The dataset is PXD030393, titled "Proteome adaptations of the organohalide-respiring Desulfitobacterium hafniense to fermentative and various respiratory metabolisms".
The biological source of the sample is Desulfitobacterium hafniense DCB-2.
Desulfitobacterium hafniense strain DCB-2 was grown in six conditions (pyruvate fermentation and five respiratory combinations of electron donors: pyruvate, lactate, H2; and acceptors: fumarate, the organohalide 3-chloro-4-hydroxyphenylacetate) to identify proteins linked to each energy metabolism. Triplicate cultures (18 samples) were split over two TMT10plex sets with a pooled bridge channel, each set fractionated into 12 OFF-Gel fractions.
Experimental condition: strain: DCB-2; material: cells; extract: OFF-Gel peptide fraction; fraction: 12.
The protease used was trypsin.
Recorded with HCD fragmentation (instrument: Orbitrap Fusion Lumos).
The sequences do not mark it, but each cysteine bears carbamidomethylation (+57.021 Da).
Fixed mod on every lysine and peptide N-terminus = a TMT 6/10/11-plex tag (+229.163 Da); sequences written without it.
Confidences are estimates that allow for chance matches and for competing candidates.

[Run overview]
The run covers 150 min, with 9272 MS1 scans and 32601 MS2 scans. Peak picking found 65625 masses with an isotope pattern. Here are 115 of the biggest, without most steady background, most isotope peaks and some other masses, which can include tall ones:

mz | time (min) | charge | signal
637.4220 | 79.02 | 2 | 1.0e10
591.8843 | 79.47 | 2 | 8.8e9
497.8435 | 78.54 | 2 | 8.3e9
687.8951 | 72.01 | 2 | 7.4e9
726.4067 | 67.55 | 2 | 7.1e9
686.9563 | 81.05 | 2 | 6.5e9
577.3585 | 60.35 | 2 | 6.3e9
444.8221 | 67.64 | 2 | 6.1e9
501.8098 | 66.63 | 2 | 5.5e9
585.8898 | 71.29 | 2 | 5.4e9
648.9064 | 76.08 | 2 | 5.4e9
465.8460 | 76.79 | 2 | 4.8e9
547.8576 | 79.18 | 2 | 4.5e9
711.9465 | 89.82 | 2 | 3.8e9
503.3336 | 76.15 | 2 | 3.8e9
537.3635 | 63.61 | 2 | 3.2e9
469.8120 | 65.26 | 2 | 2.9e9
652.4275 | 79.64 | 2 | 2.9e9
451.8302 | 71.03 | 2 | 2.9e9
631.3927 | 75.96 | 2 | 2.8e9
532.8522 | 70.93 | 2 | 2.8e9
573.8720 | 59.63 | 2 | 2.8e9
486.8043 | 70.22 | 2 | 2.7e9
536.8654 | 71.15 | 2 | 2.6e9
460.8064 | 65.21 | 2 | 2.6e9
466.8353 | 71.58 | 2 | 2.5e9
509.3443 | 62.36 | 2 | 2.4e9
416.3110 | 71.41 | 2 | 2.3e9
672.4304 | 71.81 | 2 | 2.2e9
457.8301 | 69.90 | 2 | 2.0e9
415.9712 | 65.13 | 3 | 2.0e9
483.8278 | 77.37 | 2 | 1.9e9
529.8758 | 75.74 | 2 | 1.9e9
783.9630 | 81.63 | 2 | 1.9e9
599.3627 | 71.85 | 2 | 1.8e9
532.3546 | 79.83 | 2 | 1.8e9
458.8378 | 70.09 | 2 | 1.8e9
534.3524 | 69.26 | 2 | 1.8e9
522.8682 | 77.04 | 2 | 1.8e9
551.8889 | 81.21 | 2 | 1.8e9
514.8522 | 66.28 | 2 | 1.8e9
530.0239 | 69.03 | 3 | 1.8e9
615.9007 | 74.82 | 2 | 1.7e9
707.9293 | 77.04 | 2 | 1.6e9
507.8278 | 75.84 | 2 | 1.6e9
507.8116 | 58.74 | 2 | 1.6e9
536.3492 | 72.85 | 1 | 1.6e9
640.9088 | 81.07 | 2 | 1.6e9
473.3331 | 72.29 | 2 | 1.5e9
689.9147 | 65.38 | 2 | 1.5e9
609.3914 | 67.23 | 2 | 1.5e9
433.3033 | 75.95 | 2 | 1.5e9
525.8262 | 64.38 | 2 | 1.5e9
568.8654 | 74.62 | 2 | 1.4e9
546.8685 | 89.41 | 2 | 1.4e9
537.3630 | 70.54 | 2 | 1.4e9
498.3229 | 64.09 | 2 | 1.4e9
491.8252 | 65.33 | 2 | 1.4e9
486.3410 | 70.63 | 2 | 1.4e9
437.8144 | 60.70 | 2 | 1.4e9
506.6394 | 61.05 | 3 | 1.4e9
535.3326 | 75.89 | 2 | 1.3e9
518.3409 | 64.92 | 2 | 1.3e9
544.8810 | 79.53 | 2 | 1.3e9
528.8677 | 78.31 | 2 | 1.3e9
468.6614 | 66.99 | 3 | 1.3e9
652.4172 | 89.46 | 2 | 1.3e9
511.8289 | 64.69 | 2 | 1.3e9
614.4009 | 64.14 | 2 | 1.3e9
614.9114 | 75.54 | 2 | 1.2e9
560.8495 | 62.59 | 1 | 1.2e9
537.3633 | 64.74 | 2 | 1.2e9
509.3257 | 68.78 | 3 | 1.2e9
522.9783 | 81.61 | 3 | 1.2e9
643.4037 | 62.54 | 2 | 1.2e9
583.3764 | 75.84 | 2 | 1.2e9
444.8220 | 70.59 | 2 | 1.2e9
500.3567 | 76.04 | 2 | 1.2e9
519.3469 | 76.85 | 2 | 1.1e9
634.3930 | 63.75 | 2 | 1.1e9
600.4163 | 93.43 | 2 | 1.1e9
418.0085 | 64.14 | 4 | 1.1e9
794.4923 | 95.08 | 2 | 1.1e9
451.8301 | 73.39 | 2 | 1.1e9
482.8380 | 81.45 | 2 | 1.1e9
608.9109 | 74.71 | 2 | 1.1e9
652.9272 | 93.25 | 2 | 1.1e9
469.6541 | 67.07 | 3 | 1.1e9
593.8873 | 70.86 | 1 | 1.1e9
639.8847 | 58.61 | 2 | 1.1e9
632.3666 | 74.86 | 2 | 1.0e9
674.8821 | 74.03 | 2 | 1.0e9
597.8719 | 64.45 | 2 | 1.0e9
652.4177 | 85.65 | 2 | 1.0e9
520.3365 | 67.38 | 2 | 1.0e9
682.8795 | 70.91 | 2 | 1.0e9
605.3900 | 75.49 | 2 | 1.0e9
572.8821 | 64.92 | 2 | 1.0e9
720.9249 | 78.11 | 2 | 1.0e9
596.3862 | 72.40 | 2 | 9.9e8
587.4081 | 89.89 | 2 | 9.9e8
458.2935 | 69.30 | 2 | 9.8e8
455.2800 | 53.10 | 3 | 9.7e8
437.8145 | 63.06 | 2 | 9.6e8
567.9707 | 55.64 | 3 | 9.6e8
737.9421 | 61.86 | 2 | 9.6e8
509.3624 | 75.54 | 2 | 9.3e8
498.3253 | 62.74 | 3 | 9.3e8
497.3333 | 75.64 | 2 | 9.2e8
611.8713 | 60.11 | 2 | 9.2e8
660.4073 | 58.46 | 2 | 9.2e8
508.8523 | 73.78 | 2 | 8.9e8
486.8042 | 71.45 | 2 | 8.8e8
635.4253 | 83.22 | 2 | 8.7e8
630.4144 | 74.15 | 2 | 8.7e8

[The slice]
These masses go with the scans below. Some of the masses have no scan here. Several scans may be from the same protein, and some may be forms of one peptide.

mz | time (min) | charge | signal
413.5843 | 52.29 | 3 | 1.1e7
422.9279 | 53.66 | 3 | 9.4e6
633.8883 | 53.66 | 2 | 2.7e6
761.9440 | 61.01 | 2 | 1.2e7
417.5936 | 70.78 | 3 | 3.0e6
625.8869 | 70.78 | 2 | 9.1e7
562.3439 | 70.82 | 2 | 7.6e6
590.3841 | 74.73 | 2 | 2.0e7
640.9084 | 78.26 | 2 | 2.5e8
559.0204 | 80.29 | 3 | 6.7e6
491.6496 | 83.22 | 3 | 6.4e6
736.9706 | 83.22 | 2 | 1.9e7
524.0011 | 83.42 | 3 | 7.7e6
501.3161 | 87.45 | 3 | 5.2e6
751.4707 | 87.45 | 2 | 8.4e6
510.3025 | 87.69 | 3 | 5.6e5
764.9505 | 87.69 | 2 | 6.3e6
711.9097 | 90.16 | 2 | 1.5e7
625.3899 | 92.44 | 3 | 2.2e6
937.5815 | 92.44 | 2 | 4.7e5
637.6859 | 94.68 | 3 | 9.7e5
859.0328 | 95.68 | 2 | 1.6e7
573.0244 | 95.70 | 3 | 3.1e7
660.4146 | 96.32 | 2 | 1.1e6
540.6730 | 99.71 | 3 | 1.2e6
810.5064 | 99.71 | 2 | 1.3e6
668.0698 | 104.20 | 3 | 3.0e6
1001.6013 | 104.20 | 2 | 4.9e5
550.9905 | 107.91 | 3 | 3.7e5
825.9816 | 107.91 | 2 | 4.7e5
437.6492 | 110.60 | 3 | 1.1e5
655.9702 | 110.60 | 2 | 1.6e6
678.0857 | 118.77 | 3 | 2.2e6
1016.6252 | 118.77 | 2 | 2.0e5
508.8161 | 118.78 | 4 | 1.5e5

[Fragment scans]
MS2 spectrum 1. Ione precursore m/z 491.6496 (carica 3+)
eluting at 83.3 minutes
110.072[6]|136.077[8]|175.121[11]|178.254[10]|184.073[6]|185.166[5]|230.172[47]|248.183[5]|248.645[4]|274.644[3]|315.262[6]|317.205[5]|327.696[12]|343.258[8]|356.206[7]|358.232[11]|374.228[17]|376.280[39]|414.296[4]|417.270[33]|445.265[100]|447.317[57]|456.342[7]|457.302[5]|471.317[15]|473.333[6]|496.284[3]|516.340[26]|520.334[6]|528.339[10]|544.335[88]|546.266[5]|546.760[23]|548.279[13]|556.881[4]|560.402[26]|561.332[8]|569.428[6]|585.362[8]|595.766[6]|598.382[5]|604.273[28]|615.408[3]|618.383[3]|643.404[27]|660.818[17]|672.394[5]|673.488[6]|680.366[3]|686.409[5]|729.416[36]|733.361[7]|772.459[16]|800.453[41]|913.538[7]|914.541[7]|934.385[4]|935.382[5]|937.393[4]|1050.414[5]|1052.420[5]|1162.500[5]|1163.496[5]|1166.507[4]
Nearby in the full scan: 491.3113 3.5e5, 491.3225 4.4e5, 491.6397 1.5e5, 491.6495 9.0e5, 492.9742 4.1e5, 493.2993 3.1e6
Ions assigned: 230.172 intact tag, 358.232 b(2), 376.280 y(1), 447.317 y(2), 471.317 b(3), 528.339 b(4), 560.402 y(3), 585.362 b(5), 672.394 b(6), 673.488 y(4), 729.416 b(7), 772.459 a(8), 800.453 b(8), 913.538 b(9), 914.541 b(9) isotope
Best hit: GAIGGSGALLAK
Estimated probability: 0.99
Other candidates: nothing close
Source protein: Hydro-lyase, Fe-S type, tartrate/fumarate subfamily, beta subunit (Dhaf_4396, B8FVJ9)

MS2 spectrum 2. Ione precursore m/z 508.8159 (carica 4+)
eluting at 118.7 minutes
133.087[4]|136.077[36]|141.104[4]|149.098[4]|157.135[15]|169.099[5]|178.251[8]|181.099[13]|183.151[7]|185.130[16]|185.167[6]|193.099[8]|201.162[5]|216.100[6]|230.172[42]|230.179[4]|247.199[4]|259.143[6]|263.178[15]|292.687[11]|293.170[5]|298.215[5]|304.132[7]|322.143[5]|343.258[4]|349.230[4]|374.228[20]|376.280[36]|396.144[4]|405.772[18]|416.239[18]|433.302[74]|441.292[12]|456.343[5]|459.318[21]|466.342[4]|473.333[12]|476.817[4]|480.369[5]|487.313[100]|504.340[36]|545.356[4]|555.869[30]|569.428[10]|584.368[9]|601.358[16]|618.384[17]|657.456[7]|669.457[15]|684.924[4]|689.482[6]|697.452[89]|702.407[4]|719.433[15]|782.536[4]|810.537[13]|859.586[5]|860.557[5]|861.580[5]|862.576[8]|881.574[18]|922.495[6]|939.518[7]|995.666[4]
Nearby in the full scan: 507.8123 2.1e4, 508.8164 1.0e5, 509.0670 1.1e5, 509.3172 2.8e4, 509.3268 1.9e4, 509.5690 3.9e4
Ions assigned: 136.077 Imm-Y, 157.135 int(IA-CO), 185.130 int(IA), 216.100 int(TN), 230.172 intact tag, 298.215 int(LIA), 304.132 int(GYT-H2O), 322.143 int(GYT), 374.228 b(2), 376.280 y(1), 433.302 y(2), 459.318 a(3), 487.313 b(3), 504.340 y(3), 584.368 b(4), 601.358 y(4)-NH3, 618.384 y(4), 669.457 a(5), 697.452 b(5), 702.407 y(5)-NH3, 719.433 y(5), 810.537 b(6), 881.574 b(7), 922.495 y(7)-NH3, 939.518 y(7)
Best hit: SGIPLIALVGYTNAGK
Estimated probability: 0.99
Other candidates: nothing close
Source protein: GTPase HflX (hflX, B8FWD8)

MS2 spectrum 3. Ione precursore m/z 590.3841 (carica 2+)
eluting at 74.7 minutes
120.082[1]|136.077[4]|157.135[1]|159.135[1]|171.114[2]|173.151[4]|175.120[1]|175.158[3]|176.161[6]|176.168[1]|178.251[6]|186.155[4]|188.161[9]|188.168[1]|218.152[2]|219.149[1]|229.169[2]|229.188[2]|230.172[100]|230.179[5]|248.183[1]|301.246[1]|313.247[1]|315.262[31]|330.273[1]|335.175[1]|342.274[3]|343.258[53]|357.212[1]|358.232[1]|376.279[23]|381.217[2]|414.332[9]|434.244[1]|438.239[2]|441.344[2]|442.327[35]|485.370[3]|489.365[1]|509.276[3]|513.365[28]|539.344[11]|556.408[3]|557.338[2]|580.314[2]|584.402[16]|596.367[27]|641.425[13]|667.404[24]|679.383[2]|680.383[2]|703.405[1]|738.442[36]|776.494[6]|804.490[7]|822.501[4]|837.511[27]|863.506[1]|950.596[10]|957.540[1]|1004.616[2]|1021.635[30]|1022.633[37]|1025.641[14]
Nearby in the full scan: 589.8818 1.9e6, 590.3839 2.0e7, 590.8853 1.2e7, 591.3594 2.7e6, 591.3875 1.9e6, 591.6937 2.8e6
Ions assigned: 136.077 Imm-Y, 171.114 int(VA), 230.172 intact tag, 315.262 a(1), 343.258 b(1), 376.279 y(1), 414.332 a(2), 442.327 b(2), 485.370 a(3), 513.365 b(3), 539.344 y(2), 556.408 a(4), 584.402 b(4), 596.367 y(3), 641.425 b(5), 667.404 y(4), 738.442 y(5), 776.494 a(6), 804.490 b(6), 837.511 y(6)
Best hit: LVAAGYK
Estimated probability: 0.99
Other candidates: nothing close
Source protein: Threonylcarbamoyladenosine tRNA methylthiotransferase MtaB (Dhaf_4295, B8FUN0)

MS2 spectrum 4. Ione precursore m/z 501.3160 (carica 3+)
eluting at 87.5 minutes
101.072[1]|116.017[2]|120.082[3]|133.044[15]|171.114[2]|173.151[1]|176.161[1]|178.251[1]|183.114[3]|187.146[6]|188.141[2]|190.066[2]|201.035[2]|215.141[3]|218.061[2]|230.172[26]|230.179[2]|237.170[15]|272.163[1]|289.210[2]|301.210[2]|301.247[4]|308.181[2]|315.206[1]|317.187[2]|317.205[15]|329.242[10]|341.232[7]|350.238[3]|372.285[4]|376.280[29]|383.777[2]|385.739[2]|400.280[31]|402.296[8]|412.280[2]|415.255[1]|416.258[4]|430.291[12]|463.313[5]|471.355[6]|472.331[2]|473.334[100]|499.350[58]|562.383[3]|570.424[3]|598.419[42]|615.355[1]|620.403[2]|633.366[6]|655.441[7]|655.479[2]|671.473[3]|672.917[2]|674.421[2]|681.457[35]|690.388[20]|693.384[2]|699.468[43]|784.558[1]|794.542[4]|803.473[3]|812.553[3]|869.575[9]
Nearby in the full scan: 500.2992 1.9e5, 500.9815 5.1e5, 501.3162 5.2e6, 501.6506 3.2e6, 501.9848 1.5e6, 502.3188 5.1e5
Ions assigned: 133.044 Imm-C(cam), 171.114 int(AV), 187.146 int(TL-CO), 190.066 int(GC-CO), 215.141 int(TL), 218.061 int(GC), 230.172 intact tag, 237.170 y(2)++, 272.163 int(TLG), 301.247 a(1), 317.187 y(3)++, 329.242 b(1), 372.285 a(2), 376.280 y(1), 400.280 b(2), 471.355 a(3), 473.334 y(2), 499.350 b(3), 570.424 a(4), 598.419 b(4), 615.355 y(3)-H2O, 633.366 y(3), 671.473 a(5), 681.457 b(5)-H2O, 690.388 y(4), 699.468 b(5), 784.558 a(6), 794.542 b(6)-H2O, 803.473 y(5), 812.553 b(6), 869.575 b(7)
Best hit: VAVVTLGCPK
Estimated probability: 0.99
Other candidates: nothing close
Source protein: Ribosomal protein uS12 methylthiotransferase RimO (rimO, Q24W37)

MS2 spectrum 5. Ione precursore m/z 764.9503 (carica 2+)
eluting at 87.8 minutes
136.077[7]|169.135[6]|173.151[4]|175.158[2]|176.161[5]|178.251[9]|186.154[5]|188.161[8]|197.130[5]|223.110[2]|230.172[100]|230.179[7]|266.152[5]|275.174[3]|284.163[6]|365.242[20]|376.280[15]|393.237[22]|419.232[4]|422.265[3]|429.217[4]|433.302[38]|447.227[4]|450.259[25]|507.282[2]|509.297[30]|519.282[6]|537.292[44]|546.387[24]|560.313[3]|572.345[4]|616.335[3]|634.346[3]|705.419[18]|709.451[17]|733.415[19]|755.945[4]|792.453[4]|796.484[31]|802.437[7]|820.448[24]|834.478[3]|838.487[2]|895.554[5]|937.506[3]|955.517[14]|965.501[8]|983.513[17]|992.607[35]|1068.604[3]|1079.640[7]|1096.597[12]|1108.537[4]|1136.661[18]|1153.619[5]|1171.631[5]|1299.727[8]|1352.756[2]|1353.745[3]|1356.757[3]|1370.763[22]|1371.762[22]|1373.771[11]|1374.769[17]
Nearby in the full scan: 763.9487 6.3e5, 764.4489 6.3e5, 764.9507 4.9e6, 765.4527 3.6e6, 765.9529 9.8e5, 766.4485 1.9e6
Ions assigned: 136.077 Imm-Y, 169.135 int(PV-CO), 197.130 int(PV), 230.172 intact tag, 266.152 int(SPV-H2O), 284.163 int(SPV), 365.242 a(1), 376.280 y(1), 393.237 b(1), 422.265 a(2), 433.302 y(2), 447.227 int(PVSY), 450.259 b(2), 509.297 a(3), 519.282 b(3)-H2O, 537.292 b(3), 546.387 y(3), 560.313 int(PVSYL), 616.335 b(4)-H2O, 634.346 b(4), 705.419 a(5), 709.451 y(4), 733.415 b(5), 755.945 prec-H2O++, 792.453 a(6), 796.484 y(5), 802.437 b(6)-H2O, 820.448 b(6), 895.554 y(6), 955.517 a(7), 965.501 b(7)-H2O, 983.513 b(7), 992.607 y(7), 1068.604 a(8), 1079.640 y(8), 1096.597 b(8), 1136.661 y(9), 1153.619 b(9)
Best hit: YGSPVSYLGK
Estimated probability: 0.99
Other candidates: nothing close
Source protein: GTPase HflX (hflX, B8FWD8)

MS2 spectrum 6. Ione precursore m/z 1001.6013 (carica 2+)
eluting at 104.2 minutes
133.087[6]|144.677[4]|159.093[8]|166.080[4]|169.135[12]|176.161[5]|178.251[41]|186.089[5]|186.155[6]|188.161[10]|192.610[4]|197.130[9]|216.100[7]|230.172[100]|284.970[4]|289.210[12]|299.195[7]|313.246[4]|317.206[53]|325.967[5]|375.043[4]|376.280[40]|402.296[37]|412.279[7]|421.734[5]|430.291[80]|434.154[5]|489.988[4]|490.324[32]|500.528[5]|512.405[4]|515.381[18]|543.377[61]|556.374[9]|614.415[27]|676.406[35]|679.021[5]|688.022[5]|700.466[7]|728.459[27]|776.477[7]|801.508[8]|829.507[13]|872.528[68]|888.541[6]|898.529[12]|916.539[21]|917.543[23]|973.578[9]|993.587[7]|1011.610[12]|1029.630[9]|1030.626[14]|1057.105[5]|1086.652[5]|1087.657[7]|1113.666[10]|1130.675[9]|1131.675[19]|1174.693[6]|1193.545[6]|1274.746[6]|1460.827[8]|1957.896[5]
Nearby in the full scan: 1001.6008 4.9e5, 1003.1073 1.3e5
Ions assigned: 159.093 Imm-W, 169.135 int(PV-CO), 186.089 int(AN), 197.130 int(PV), 216.100 int(NT), 230.172 intact tag, 289.210 a(1), 317.206 b(1), 376.280 y(1), 402.296 a(2), 412.279 b(2)-H2O, 430.291 b(2), 490.324 y(2), 515.381 a(3), 543.377 b(3), 614.415 b(4), 676.406 y(3), 700.466 a(5), 728.459 b(5), 801.508 a(6), 829.507 b(6), 872.528 y(5), 888.541 a(7), 898.529 b(7)-H2O, 916.539 b(7), 917.543 b(7) isotope, 973.578 y(6), 1011.610 b(8)-H2O, 1029.630 b(8), 1130.675 b(9), 1274.746 y(9)
Best hit: SLIANTSLTPVWNK
Estimated probability: 0.99
Other candidates: nothing close
Source protein: GTPase HflX (hflX, B8FWD8)

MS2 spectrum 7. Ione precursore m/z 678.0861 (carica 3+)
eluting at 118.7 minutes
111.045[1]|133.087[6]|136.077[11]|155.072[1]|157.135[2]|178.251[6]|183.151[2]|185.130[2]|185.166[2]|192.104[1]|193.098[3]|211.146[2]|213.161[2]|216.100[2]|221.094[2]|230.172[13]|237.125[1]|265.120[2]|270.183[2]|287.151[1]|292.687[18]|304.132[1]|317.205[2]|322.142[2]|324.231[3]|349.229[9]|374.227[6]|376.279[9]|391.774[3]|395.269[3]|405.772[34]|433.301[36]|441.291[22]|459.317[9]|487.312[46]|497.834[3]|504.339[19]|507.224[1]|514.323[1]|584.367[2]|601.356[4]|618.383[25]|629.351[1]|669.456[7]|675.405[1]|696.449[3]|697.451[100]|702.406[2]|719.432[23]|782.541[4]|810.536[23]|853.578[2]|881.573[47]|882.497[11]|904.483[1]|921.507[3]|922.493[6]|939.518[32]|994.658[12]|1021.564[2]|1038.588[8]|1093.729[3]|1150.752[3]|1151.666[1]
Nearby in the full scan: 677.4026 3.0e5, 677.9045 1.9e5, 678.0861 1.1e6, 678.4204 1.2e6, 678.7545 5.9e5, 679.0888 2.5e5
Same neutral mass as scan 2, at another charge and at about the same time. Recurring here: that scan's b(6), b(7), y(1), y(2), y(3), y(4), y(5) and y(7).
Ions assigned: 136.077 Imm-Y, 157.135 int(IA-CO), 183.151 int(IP-CO), 185.130 int(IA), 185.166 int(LV-CO), 193.098 int(GY-CO), 211.146 int(IP), 213.161 int(LV), 216.100 int(TN), 221.094 int(GY), 230.172 intact tag, 237.125 int(YT-CO), 265.120 int(YT), 270.183 int(LVG), 304.132 int(GYT-H2O), 317.205 b(1), 322.142 int(GYT), 324.231 int(IPL), 374.227 b(2), 376.279 y(1), 395.269 int(PLIA), 433.301 y(2), 459.317 a(3), 487.312 b(3), 504.339 y(3), 584.367 b(4), 601.356 y(4)-NH3, 618.383 y(4), 669.456 a(5), 697.451 b(5), 702.406 y(5)-NH3, 719.432 y(5), 782.541 a(6), 810.536 b(6), 853.578 a(7), 881.573 b(7), 882.497 y(6), 921.507 y(7)-H2O, 922.493 y(7)-NH3, 939.518 y(7), 994.658 b(8), 1021.564 y(8)-NH3, 1038.588 y(8), 1093.729 b(9), 1150.752 b(10), 1151.666 y(9)
Best hit: SGIPLIALVGYTNAGK
Estimated probability: 0.99
Other candidates: nothing close
Source protein: GTPase HflX (hflX, B8FWD8)

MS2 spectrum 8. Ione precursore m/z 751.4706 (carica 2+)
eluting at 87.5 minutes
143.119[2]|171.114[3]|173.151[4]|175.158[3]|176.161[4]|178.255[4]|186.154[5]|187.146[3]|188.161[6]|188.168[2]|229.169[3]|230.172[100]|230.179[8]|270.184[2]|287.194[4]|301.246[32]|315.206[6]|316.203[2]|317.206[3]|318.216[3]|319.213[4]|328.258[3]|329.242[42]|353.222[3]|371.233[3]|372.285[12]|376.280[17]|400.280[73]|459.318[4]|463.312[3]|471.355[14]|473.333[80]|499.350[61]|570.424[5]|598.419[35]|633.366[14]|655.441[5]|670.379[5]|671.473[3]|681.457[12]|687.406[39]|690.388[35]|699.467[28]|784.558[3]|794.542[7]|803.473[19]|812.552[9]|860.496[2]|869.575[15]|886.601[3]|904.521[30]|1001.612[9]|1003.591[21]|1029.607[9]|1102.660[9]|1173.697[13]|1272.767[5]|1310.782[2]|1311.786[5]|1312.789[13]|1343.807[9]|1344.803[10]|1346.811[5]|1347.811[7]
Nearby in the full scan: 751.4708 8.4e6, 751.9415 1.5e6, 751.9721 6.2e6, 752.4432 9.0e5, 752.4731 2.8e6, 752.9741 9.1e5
The same neutral mass as scan 4, in a different charge state and at about the same time. Shared peaks include scan 4's b(5), b(6), b(7), y(1), y(2), y(3), y(4) and y(5).
Ions assigned: 143.119 int(AV-CO), 171.114 int(AV), 230.172 intact tag, 270.184 int(AVV), 301.246 a(1), 329.242 b(1), 371.233 int(AVVT), 372.285 a(2), 376.280 y(1), 400.280 b(2), 471.355 a(3), 473.333 y(2), 499.350 b(3), 570.424 a(4), 598.419 b(4), 633.366 y(3), 671.473 a(5), 681.457 b(5)-H2O, 690.388 y(4), 699.467 b(5), 784.558 a(6), 794.542 b(6)-H2O, 803.473 y(5), 812.552 b(6), 869.575 b(7), 904.521 y(6), 1001.612 a(8), 1003.591 y(7), 1029.607 b(8), 1102.660 y(8), 1173.697 y(9)
Best hit: VAVVTLGCPK
Estimated probability: 0.99
Other candidates: nothing close
Source protein: Ribosomal protein uS12 methylthiotransferase RimO (rimO, Q24W37)

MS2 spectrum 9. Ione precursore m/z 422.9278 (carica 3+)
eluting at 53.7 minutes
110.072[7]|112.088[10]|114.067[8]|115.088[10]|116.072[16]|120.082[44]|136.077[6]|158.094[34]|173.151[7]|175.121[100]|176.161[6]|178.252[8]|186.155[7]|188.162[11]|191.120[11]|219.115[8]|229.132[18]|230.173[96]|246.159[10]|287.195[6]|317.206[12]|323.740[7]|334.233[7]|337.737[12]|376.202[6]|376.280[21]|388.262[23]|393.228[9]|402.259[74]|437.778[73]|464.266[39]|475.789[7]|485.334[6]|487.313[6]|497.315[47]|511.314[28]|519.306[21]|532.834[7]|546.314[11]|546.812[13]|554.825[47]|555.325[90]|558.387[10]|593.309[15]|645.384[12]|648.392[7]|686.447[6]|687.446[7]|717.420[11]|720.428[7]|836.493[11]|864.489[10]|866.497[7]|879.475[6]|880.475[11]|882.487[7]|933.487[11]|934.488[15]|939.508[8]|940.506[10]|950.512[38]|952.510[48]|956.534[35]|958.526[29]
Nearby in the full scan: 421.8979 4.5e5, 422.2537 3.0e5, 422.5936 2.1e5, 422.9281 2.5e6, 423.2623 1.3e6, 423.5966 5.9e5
Ions assigned: 112.088 Imm-R-NH3, 120.082 Imm-F, 158.094 y(1)-NH3, 175.121 y(1), 229.132 y(2)-NH3, 230.173 intact tag, 246.159 y(2), 317.206 b(1), 337.737 b(2)++, 376.202 y(3)-NH3, 393.228 y(3), 402.259 b(3)++, 437.778 b(4)++, 464.266 y(4), 475.789 y(6)++, 511.314 b(5)++, 593.309 y(5)
Best hit: SKEAFAR
Estimated probability: 0.99
Other candidates: nothing close
Source protein: Glutamate-1-semialdehyde 2,1-aminomutase (hemL, B8G2L6)

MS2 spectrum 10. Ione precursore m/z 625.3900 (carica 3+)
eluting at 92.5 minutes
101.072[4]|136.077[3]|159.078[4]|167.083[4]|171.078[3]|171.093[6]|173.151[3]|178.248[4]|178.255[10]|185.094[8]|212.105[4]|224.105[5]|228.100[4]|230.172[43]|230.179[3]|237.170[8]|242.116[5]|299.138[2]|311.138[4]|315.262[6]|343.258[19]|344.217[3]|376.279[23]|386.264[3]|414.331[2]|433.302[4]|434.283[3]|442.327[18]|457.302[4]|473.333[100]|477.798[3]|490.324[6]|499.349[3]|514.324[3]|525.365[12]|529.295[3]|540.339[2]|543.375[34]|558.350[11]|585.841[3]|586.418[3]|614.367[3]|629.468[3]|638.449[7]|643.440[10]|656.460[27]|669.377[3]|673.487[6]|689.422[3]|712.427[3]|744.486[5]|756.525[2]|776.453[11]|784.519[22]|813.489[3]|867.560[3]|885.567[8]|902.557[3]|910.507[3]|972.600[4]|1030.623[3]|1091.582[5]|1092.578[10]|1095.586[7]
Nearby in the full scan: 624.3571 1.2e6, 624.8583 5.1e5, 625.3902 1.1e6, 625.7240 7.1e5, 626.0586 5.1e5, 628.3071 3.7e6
Ions assigned: 101.072 Imm-Q, 159.078 int(GT), 230.172 intact tag, 237.170 y(2)++, 315.262 a(1), 343.258 b(1), 376.279 y(1), 414.331 a(2), 442.327 b(2), 473.333 y(2), 525.365 b(3)-H2O, 543.375 b(3), 586.418 y(3), 638.449 b(4)-H2O, 643.440 y(4), 656.460 b(4), 744.486 y(5), 756.525 a(5), 784.519 b(5), 867.560 b(6)-H2O, 885.567 b(6), 902.557 y(7), 972.600 b(7)
Best hit: IVTLQTSGTTGLPK
Estimated probability: 0.99
Other candidates: nothing close
Source protein: AMP-dependent synthetase/ligase domain-containing protein (Dhaf_3140, B8G0A2)

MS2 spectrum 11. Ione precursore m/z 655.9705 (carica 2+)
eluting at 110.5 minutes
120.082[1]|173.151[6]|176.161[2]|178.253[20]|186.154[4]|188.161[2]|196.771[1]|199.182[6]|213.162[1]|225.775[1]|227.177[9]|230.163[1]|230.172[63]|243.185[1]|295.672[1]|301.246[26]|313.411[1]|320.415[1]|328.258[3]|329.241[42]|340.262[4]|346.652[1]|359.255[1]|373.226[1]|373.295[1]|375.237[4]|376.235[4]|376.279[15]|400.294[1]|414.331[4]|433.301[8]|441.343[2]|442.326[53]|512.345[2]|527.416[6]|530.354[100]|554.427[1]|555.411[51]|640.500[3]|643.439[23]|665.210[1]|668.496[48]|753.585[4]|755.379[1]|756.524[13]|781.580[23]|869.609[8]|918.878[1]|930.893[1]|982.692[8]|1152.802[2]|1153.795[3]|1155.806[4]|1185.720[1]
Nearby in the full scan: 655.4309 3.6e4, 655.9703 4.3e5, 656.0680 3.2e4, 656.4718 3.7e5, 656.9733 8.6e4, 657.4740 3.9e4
Ions assigned: 199.182 int(LI-CO), 227.177 int(LI), 230.172 intact tag, 301.246 a(1), 329.241 b(1), 340.262 int(LIL), 359.255 y(1)-NH3, 376.279 y(1), 414.331 a(2), 433.301 y(2), 442.326 b(2), 512.345 y(3)-H2O, 527.416 a(3), 530.354 y(3), 555.411 b(3), 640.500 a(4), 643.439 y(4), 668.496 b(4), 753.585 a(5), 756.524 y(5), 781.580 b(5), 869.609 y(6), 982.692 y(7)
Best hit: VLILLPGK
Estimated probability: 0.99
Other candidates: nothing close
Source protein: AMP-dependent synthetase/ligase domain-containing protein (Dhaf_3140, B8G0A2)

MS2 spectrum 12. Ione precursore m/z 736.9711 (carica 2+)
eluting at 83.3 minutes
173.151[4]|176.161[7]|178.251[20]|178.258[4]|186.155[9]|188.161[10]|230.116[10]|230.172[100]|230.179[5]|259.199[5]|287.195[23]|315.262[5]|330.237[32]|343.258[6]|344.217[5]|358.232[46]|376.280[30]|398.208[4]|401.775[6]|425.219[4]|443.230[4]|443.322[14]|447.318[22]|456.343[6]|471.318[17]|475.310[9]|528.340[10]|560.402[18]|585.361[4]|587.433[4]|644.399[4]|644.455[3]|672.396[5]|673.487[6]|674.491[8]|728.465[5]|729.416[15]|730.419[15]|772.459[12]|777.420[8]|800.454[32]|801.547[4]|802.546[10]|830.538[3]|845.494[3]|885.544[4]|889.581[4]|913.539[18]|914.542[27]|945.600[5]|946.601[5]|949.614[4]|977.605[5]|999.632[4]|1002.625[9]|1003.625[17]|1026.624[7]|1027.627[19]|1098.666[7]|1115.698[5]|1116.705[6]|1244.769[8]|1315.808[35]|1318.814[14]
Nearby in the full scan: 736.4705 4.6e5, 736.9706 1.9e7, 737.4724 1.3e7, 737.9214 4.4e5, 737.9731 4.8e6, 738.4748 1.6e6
Same neutral mass as scan 1, in a different charge state and at about the same time. Shared peaks include that scan's b(6), b(7), b(8), b(9), y(1), y(2), y(3) and y(4).
Ions assigned: 230.172 intact tag, 259.199 a(1), 287.195 b(1), 330.237 a(2), 358.232 b(2), 376.280 y(1), 443.322 a(3), 447.318 y(2), 471.318 b(3), 528.340 b(4), 560.402 y(3), 585.361 b(5), 644.399 a(6), 672.396 b(6), 673.487 y(4), 729.416 b(7), 772.459 a(8), 800.454 b(8), 801.547 y(6), 885.544 a(9), 913.539 b(9), 945.600 y(8), 946.601 y(8) isotope, 1002.625 y(9), 1026.624 b(10)
Best hit: GAIGGSGALLAK
Estimated probability: 0.99
Other candidates: nothing close
Source protein: Hydro-lyase, Fe-S type, tartrate/fumarate subfamily, beta subunit (Dhaf_4396, B8FVJ9)

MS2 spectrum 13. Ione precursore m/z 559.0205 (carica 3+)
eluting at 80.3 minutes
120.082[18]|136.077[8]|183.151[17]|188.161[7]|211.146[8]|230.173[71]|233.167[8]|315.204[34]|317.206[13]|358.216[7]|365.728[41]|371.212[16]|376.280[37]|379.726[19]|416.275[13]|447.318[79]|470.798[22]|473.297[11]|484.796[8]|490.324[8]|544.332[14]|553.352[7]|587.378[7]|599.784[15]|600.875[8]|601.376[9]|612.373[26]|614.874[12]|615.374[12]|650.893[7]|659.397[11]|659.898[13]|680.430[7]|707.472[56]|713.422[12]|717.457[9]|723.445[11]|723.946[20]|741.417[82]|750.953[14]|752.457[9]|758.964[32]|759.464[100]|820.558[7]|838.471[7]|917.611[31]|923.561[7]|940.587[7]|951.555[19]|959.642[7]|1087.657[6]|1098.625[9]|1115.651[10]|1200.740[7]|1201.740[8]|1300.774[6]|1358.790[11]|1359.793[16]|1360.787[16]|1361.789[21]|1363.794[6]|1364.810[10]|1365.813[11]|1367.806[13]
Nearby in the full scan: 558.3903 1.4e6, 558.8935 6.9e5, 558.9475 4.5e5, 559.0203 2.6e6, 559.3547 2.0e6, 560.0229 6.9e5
Ions assigned: 120.082 Imm-F, 183.151 int(PI-CO), 211.146 int(PI), 230.173 intact tag, 315.204 b(4)++, 317.206 b(1), 358.216 int(PIF), 371.212 b(5)-NH3++, 376.280 y(1), 379.726 b(5)++, 416.275 b(2), 447.318 y(2), 473.297 b(3), 484.796 b(7)++, 612.373 b(4)-NH3, 614.874 b(9)++, 615.374 b(9)++ isotope, 707.472 y(4), 741.417 b(5)-NH3, 820.558 y(5), 838.471 b(6)-NH3, 917.611 y(6), 951.555 b(7)-NH3, 1087.657 a(8), 1098.625 b(8)-NH3, 1115.651 b(8)
Best hit: SVGREPIFIAK
Estimated probability: 0.99
Other candidates: nothing close
Source protein: Glutamate-1-semialdehyde 2,1-aminomutase (hemL, B8G2L6)

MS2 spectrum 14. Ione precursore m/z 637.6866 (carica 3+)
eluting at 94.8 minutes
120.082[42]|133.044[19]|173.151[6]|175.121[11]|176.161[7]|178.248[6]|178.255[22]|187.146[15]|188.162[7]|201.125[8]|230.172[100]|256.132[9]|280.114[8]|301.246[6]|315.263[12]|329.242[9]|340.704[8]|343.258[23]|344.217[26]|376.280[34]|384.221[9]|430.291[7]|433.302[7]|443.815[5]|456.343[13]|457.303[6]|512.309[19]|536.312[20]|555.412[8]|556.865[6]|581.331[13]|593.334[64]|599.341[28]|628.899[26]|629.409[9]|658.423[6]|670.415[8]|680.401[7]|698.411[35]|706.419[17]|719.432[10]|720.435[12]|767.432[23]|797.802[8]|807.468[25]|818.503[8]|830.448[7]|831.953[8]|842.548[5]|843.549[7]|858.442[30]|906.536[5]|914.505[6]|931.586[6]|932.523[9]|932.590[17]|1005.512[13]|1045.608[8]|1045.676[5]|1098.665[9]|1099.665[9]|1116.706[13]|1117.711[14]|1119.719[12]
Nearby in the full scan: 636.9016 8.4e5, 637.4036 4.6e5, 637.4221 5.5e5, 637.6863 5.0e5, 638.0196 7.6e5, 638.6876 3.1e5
Ions assigned: 120.082 Imm-F, 133.044 Imm-C(cam), 230.172 intact tag, 256.132 int(PAS), 344.217 b(1), 376.280 y(1), 512.309 b(3), 536.312 y(2), 581.331 b(4)-H2O, 593.334 y(3), 599.341 b(4), 670.415 a(5), 680.401 b(5)-H2O, 698.411 b(5), 706.419 y(4), 807.468 y(5), 830.448 a(6), 858.442 b(6), 906.536 y(6), 1005.512 b(7)
Best hit: NPASVCFVTLGCK
Estimated probability: 0.99
Other candidates: nothing close
Source protein: Threonylcarbamoyladenosine tRNA methylthiotransferase MtaB (Dhaf_4295, B8FUN0)

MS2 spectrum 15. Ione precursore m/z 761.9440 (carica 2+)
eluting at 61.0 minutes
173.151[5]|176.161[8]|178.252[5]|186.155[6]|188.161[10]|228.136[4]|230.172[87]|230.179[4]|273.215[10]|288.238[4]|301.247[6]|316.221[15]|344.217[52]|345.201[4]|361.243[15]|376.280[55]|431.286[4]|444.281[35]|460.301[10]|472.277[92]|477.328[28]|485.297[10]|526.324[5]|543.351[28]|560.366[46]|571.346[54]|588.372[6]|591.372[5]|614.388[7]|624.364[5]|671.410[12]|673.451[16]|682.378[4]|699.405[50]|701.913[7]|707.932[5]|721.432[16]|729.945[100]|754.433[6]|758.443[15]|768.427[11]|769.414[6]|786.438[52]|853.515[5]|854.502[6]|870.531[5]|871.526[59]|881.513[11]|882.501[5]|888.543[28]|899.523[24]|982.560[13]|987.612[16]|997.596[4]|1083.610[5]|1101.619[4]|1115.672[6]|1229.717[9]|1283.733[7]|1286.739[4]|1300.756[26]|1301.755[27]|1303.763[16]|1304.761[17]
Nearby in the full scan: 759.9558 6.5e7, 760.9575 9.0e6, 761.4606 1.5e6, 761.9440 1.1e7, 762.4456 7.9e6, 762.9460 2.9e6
Ions assigned: 228.136 int(QV), 230.172 intact tag, 316.221 a(1), 344.217 b(1), 376.280 y(1), 444.281 a(2), 460.301 y(2)-NH3, 472.277 b(2), 477.328 y(2), 543.351 a(3), 560.366 y(3)-CH4SO, 571.346 b(3), 624.364 y(3), 671.410 a(4), 673.451 y(4)-CH4SO, 682.378 b(4)-NH3, 699.405 b(4), 729.945 prec-CH4SO++, 758.443 a(5), 768.427 b(5)-H2O, 769.414 b(5)-NH3, 786.438 b(5), 871.526 a(6), 881.513 b(6)-H2O, 882.501 b(6)-NH3, 888.543 y(6)-CH4SO, 899.523 b(6), 982.560 b(7)-CH4SO, 987.612 y(7)-CH4SO, 1083.610 b(8)-CH4SO, 1115.672 y(8)-CH4SO
Best hit: NQVQSIM(+15.99)TK
Estimated probability: 0.99
Other candidates: nothing close
Source protein: Uncharacterized protein (Dhaf_2679, B8FW93)

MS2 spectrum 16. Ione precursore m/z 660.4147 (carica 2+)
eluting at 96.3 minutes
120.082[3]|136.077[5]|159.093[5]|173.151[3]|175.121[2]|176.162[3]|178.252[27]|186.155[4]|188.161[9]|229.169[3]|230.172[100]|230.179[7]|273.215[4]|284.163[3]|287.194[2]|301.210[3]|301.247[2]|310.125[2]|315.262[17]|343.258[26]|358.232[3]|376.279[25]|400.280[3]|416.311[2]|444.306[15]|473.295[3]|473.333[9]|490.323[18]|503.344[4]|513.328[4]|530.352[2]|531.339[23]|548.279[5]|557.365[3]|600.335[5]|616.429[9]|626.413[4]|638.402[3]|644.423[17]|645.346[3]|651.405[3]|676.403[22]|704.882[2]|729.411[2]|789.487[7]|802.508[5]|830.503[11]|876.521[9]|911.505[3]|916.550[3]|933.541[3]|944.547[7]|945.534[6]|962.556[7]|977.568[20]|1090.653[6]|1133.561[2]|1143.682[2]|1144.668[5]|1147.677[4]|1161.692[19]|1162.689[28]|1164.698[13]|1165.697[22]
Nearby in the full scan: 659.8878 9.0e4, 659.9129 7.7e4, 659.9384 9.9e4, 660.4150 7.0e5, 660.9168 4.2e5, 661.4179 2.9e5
Ions assigned: 159.093 Imm-W, 230.172 intact tag, 315.262 a(1), 343.258 b(1), 376.279 y(1), 416.311 a(2), 444.306 b(2), 473.295 y(2)-NH3, 490.323 y(2), 503.344 a(3), 513.328 b(3)-H2O, 531.339 b(3), 616.429 a(4), 626.413 b(4)-H2O, 644.423 b(4), 651.405 prec-H2O++, 676.403 y(3), 789.487 y(4), 802.508 a(5), 830.503 b(5), 876.521 y(5), 916.550 a(6), 944.547 b(6), 977.568 y(6)
Best hit: LTSLWNK
Estimated probability: 0.99
Other candidates: nothing close
Source protein: GTPase HflX (hflX, B8FWD8)

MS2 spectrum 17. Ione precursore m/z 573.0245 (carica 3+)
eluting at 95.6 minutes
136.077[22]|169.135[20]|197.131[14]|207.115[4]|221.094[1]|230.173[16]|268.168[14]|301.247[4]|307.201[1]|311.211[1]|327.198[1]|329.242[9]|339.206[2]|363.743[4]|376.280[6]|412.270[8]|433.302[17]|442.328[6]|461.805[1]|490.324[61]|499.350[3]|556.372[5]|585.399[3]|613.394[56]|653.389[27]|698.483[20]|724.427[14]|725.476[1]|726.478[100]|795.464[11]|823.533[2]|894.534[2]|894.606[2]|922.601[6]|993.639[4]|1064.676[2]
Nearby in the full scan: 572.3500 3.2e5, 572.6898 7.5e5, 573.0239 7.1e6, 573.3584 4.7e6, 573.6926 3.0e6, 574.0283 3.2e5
Ions assigned: 136.077 Imm-Y, 169.135 int(PV-CO), 197.131 int(PV), 221.094 int(YG), 230.173 intact tag, 268.168 int(GLP), 301.247 a(1), 327.198 y(4)++, 329.242 b(1), 339.206 int(PVAA), 376.280 y(1), 433.302 y(2), 442.328 b(2), 490.324 y(3), 499.350 b(3), 556.372 b(4), 585.399 a(5), 613.394 b(5), 653.389 y(4), 698.483 a(6), 724.427 y(5), 726.478 b(6), 795.464 y(6), 823.533 b(7), 894.534 y(7), 894.606 a(8), 922.601 b(8), 993.639 b(9), 1064.676 b(10)
Best hit: VIGGGLPVAAYGGK
Estimated probability: 0.99
Other candidates: nothing close
Source protein: Glutamate-1-semialdehyde 2,1-aminomutase (hemL, B8G2L6)

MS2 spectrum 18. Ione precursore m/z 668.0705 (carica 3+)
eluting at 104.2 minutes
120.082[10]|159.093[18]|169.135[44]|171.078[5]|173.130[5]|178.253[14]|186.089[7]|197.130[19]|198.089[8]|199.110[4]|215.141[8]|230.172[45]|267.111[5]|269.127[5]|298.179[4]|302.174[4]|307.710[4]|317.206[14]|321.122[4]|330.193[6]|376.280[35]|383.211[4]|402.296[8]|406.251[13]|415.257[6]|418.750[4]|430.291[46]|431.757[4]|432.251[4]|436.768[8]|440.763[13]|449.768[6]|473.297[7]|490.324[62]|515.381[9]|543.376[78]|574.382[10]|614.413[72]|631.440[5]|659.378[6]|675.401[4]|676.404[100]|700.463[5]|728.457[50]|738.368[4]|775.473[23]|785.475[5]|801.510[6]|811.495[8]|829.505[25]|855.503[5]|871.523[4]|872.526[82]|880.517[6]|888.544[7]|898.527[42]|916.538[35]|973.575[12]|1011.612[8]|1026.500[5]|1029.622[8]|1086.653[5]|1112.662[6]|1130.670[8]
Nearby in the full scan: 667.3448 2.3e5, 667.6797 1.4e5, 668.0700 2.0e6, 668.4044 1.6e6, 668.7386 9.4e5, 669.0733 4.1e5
Same neutral mass as scan 6, in a different charge state and at about the same time. Shared peaks include that scan's b(7), b(8), b(9), y(1), y(2), y(3), y(5) and y(6).
Ions assigned: 159.093 Imm-W, 169.135 int(PV-CO), 186.089 int(AN), 197.130 int(PV), 199.110 int(TP), 215.141 int(LT), 230.172 intact tag, 298.179 int(TPV), 302.174 int(TSL), 317.206 b(1), 330.193 y(3)-NH3++, 376.280 y(1), 383.211 int(PVW), 402.296 a(2), 430.291 b(2), 436.768 y(5)++, 473.297 y(2)-NH3, 490.324 y(2), 515.381 a(3), 543.376 b(3), 614.413 b(4), 659.378 y(3)-NH3, 676.404 y(3), 700.463 a(5), 728.457 b(5), 775.473 y(4), 801.510 a(6), 811.495 b(6)-H2O, 829.505 b(6), 855.503 y(5)-NH3, 872.526 y(5), 888.544 a(7), 898.527 b(7)-H2O, 916.538 b(7), 973.575 y(6), 1011.612 b(8)-H2O, 1029.622 b(8), 1086.653 y(7), 1112.662 b(9)-H2O, 1130.670 b(9)
Best hit: SLIANTSLTPVWNK
Estimated probability: 0.99
Other candidates: nothing close
Source protein: GTPase HflX (hflX, B8FWD8)

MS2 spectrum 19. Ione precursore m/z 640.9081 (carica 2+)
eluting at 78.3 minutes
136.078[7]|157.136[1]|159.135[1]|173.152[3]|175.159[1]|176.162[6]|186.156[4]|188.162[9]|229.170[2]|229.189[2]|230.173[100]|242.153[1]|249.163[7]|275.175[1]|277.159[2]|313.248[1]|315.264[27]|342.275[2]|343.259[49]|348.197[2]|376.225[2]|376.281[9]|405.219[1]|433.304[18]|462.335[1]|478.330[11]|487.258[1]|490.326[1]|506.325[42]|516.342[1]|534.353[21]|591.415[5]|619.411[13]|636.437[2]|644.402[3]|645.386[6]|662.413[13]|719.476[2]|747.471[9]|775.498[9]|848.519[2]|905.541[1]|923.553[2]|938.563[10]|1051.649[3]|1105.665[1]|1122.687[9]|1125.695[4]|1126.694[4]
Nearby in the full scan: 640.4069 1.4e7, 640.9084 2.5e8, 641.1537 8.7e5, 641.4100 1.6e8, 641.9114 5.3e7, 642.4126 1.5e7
Ions assigned: 136.078 Imm-Y, 230.173 intact tag, 242.153 int(IQ), 249.163 int(YI-CO), 277.159 int(YI), 315.264 a(1), 343.259 b(1), 376.281 y(1), 405.219 int(YIQ), 433.304 y(2), 478.330 a(2), 506.325 b(2), 516.342 y(3)-H2O, 534.353 y(3), 591.415 a(3), 619.411 b(3), 644.402 y(4)-H2O, 645.386 y(4)-NH3, 662.413 y(4), 719.476 a(4), 747.471 b(4), 775.498 y(5), 848.519 b(5), 905.541 b(6), 938.563 y(6)
Best hit: LYIQTGK
Estimated probability: 0.99
Other candidates: nothing close
Source protein: Pyridoxamine 5'-phosphate oxidase-related FMN-binding (Dhaf_2119, B8FS17)

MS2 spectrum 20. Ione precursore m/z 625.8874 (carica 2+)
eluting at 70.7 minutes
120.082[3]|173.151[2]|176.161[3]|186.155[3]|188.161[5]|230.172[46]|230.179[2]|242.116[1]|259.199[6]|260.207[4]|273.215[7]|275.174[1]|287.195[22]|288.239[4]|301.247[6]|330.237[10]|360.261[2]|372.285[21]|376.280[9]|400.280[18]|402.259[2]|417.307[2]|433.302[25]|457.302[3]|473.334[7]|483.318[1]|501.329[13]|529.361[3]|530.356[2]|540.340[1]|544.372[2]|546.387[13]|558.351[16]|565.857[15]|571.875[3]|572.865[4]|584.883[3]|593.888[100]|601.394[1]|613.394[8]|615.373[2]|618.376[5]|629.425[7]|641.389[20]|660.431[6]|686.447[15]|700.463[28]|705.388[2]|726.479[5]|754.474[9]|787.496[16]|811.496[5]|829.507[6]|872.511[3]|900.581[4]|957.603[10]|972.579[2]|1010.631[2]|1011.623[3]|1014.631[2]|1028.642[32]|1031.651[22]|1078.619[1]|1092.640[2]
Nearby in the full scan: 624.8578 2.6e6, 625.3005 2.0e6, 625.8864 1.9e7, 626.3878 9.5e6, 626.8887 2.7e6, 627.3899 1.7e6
Ions assigned: 230.172 intact tag, 259.199 a(1), 287.195 b(1), 372.285 a(2), 376.280 y(1), 400.280 b(2), 433.302 y(2), 473.334 a(3), 483.318 b(3)-H2O, 501.329 b(3), 529.361 y(3)-NH3, 530.356 a(4), 540.340 b(4)-H2O, 546.387 y(3), 558.351 b(4), 593.888 prec-CH4SO++, 629.425 y(4)-CH4SO, 641.389 b(5)-CH4SO, 686.447 y(5)-CH4SO, 705.388 b(5), 754.474 b(6)-CH4SO, 787.496 y(6)-CH4SO, 811.496 b(7)-CH4SO, 900.581 y(7)-CH4SO
Best hit: GLTGM(+15.99)IGK
Estimated probability: 0.95
Other candidates: nothing close
Source protein: Hydro-lyase, Fe-S type, tartrate/fumarate subfamily, beta subunit (Dhaf_4396, B8FVJ9)

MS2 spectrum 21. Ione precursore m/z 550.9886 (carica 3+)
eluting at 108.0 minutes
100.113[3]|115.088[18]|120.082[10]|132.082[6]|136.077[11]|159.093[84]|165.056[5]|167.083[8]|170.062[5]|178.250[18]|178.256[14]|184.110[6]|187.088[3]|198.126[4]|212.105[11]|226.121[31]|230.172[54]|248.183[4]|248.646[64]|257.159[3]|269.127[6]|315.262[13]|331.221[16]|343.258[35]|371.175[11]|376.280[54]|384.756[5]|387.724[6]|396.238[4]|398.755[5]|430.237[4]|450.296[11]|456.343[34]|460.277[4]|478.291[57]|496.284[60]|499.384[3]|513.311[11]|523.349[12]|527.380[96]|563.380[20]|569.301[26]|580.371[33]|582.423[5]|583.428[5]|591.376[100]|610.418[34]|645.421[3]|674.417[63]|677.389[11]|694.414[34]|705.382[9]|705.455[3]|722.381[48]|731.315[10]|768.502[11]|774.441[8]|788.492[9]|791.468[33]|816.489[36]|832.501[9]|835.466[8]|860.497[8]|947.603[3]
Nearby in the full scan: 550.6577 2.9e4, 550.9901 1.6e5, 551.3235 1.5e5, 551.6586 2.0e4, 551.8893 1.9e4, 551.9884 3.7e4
Ions assigned: 120.082 Imm-F, 159.093 Imm-W, 184.110 int(PN-CO), 212.105 int(PN), 230.172 intact tag, 269.127 int(PNG), 315.262 a(1), 343.258 b(1), 376.280 y(1), 387.724 y(5)-NH3++, 396.238 y(5)++, 456.343 b(2), 499.384 a(3), 523.349 y(2), 527.380 b(3), 580.371 y(3), 610.418 b(4)-CH4SO, 674.417 b(4), 677.389 y(4)-NH3, 694.414 y(4), 774.441 y(5)-NH3, 791.468 y(5), 832.501 a(5), 860.497 b(5)
Best hit: LLAM(+15.99)WPNGFK
Estimated probability: 0.90
Other candidates: nothing close
Source protein: TRAP dicarboxylate transporter, DctP subunit (Dhaf_1067, B8FZQ3)

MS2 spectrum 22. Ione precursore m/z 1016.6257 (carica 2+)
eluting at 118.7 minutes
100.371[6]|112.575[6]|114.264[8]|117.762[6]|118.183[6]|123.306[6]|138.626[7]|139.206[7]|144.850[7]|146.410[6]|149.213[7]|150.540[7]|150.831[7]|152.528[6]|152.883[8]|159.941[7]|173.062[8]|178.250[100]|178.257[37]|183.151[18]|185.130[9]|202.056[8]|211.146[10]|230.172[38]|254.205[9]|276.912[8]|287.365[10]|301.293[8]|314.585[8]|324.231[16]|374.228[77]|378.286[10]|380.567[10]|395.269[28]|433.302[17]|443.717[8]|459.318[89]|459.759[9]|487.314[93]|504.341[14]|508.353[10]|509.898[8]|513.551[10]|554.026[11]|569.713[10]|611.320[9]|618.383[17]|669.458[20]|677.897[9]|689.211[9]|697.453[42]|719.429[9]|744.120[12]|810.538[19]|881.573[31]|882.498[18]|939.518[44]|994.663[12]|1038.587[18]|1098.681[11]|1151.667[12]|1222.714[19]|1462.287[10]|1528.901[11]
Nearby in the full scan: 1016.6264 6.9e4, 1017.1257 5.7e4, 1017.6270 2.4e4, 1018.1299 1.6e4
Same neutral mass as scan 7, in a different charge state and at about the same time. Recurring here: that scan's y(2), y(3), y(4), y(5), y(6), y(7), y(8) and y(9).
Ions assigned: 183.151 int(IP-CO), 185.130 int(IA), 211.146 int(IP), 230.172 intact tag, 324.231 int(IPL), 374.228 b(2), 395.269 int(PLIA), 433.302 y(2), 459.318 a(3), 487.314 b(3), 504.341 y(3), 508.353 int(PLIAL), 618.383 y(4), 669.458 a(5), 697.453 b(5), 719.429 y(5), 810.538 b(6), 881.573 b(7), 882.498 y(6), 939.518 y(7), 994.663 b(8), 1038.587 y(8), 1151.667 y(9), 1222.714 y(10), 1528.901 b(13)
Best hit: SGIPLIALVGYTNAGK
Estimated probability: 0.99
Other candidates: nothing close
Source protein: GTPase HflX (hflX, B8FWD8)

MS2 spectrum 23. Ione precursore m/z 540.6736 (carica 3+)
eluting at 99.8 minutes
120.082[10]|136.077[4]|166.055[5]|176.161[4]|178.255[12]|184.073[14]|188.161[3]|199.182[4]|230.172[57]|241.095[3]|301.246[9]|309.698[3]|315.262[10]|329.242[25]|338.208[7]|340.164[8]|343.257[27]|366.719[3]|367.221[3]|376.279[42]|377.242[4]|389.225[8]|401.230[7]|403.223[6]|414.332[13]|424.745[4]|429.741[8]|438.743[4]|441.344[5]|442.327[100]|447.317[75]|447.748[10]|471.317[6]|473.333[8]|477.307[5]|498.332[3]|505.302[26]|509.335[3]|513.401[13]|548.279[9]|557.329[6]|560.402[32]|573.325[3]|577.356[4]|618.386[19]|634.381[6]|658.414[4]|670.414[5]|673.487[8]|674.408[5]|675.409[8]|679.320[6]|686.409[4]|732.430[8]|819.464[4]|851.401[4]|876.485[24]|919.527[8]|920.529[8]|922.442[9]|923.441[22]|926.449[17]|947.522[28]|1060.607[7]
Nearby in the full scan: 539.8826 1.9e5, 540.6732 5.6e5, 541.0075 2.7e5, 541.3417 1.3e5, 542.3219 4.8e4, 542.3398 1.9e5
Against scan 12, this peptide measures about 147.07 Da heavier. Recurring here: scan 12's y(1), y(2), y(3) and y(4). Moved by the same mass: scan 12's b(2) to 505.302 (b(3) here), b(3) to 618.386 (b(4) here), b(4) to 675.409 (b(5) here), b(5) to 732.430 (b(6) here), b(6) to 819.464 (b(7) here).
Ions assigned: 120.082 Imm-F, 230.172 intact tag, 376.279 y(1), 377.242 b(1), 447.317 y(2), 477.307 a(3), 505.302 b(3), 560.402 y(3), 618.386 b(4), 673.487 y(4), 675.409 b(5), 732.430 b(6), 819.464 b(7), 876.485 b(8), 919.527 a(9), 920.529 a(9) isotope, 947.522 b(9), 1060.607 b(10)
Best hit: FGAIGGSGALLAK
Estimated probability: 0.99
Other candidates: nothing close
Source protein: Hydro-lyase, Fe-S type, tartrate/fumarate subfamily, beta subunit (Dhaf_4396, B8FVJ9)

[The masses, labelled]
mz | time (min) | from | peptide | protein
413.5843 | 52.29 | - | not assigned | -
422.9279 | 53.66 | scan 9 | SKEAFAR | hemL
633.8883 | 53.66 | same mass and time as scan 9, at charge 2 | SKEAFAR | hemL
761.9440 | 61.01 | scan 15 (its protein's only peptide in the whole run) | NQVQSIM(+15.99)TK | Uncharacterized protein (B8FW93) (rests on one peptide)
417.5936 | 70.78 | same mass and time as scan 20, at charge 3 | GLTGM(+15.99)IGK | Hydro-lyase, Fe-S type, tartrate/fumarate subfamily, beta subunit (B8FVJ9)
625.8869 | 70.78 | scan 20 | GLTGM(+15.99)IGK | Hydro-lyase, Fe-S type, tartrate/fumarate subfamily, beta subunit (B8FVJ9)
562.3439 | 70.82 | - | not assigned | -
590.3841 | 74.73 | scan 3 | LVAAGYK | Threonylcarbamoyladenosine tRNA methylthiotransferase MtaB (B8FUN0)
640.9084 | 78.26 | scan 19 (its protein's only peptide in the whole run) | LYIQTGK | Pyridoxamine 5'-phosphate oxidase-related FMN-binding (B8FS17) (rests on one peptide)
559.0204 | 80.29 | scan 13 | SVGREPIFIAK | hemL
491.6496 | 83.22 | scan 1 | GAIGGSGALLAK | Hydro-lyase, Fe-S type, tartrate/fumarate subfamily, beta subunit (B8FVJ9)
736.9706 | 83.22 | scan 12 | GAIGGSGALLAK | Hydro-lyase, Fe-S type, tartrate/fumarate subfamily, beta subunit (B8FVJ9)
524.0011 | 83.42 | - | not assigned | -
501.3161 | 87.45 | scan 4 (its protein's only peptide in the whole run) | VAVVTLGCPK | rimO (rests on one peptide)
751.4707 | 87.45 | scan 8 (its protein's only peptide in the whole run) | VAVVTLGCPK | rimO (rests on one peptide)
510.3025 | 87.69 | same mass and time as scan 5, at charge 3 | YGSPVSYLGK | hflX
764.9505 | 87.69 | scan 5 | YGSPVSYLGK | hflX
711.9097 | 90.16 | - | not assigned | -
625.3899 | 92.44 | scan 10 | IVTLQTSGTTGLPK | AMP-dependent synthetase/ligase domain-containing protein (B8G0A2)
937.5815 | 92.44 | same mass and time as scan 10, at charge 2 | IVTLQTSGTTGLPK | AMP-dependent synthetase/ligase domain-containing protein (B8G0A2)
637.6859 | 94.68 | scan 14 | NPASVCFVTLGCK | Threonylcarbamoyladenosine tRNA methylthiotransferase MtaB (B8FUN0)
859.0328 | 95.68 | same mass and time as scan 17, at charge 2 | VIGGGLPVAAYGGK | hemL
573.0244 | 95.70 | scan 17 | VIGGGLPVAAYGGK | hemL
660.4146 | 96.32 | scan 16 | LTSLWNK | hflX
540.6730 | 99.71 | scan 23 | FGAIGGSGALLAK | Hydro-lyase, Fe-S type, tartrate/fumarate subfamily, beta subunit (B8FVJ9)
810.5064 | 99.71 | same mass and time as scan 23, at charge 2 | FGAIGGSGALLAK | Hydro-lyase, Fe-S type, tartrate/fumarate subfamily, beta subunit (B8FVJ9)
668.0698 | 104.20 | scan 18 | SLIANTSLTPVWNK | hflX
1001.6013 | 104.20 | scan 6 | SLIANTSLTPVWNK | hflX
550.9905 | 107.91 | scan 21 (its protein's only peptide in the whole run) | LLAM(+15.99)WPNGFK | TRAP dicarboxylate transporter, DctP subunit (B8FZQ3) (rests on one peptide)
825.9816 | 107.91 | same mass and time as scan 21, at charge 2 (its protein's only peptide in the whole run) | LLAM(+15.99)WPNGFK | TRAP dicarboxylate transporter, DctP subunit (B8FZQ3) (rests on one peptide)
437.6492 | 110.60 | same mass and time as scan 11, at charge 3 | VLILLPGK | AMP-dependent synthetase/ligase domain-containing protein (B8G0A2)
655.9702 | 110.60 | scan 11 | VLILLPGK | AMP-dependent synthetase/ligase domain-containing protein (B8G0A2)
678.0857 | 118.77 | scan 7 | SGIPLIALVGYTNAGK | hflX
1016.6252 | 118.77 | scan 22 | SGIPLIALVGYTNAGK | hflX
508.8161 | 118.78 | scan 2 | SGIPLIALVGYTNAGK | hflX

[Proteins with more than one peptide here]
- Scans 1, 12, 20 and 23: 3 peptides of Hydro-lyase, Fe-S type, tartrate/fumarate subfamily, beta subunit (Dhaf_4396, B8FVJ9). These scans cover residues 97-104 and 123-135 of its 185 residues.
- Scans 2, 5, 6, 7, 16, 18 and 22: 4 peptides of GTPase HflX (hflX, B8FWD8). These scans cover residues 43-49, 215-224, 359-374 and 512-525 of its 530 residues.
- Scans 3 and 14: 2 peptides of Threonylcarbamoyladenosine tRNA methylthiotransferase MtaB (Dhaf_4295, B8FUN0). These scans cover residues 8-20 and 192-198 of its 439 residues.
- Scans 9, 13 and 17: 3 peptides of Glutamate-1-semialdehyde 2,1-aminomutase (hemL, B8G2L6). These scans cover residues 8-14, 32-42 and 270-283 of its 430 residues.
- Scans 10 and 11: 2 peptides of AMP-dependent synthetase/ligase domain-containing protein (Dhaf_3140, B8G0A2). These scans cover residues 101-114 and 144-151 of its 447 residues.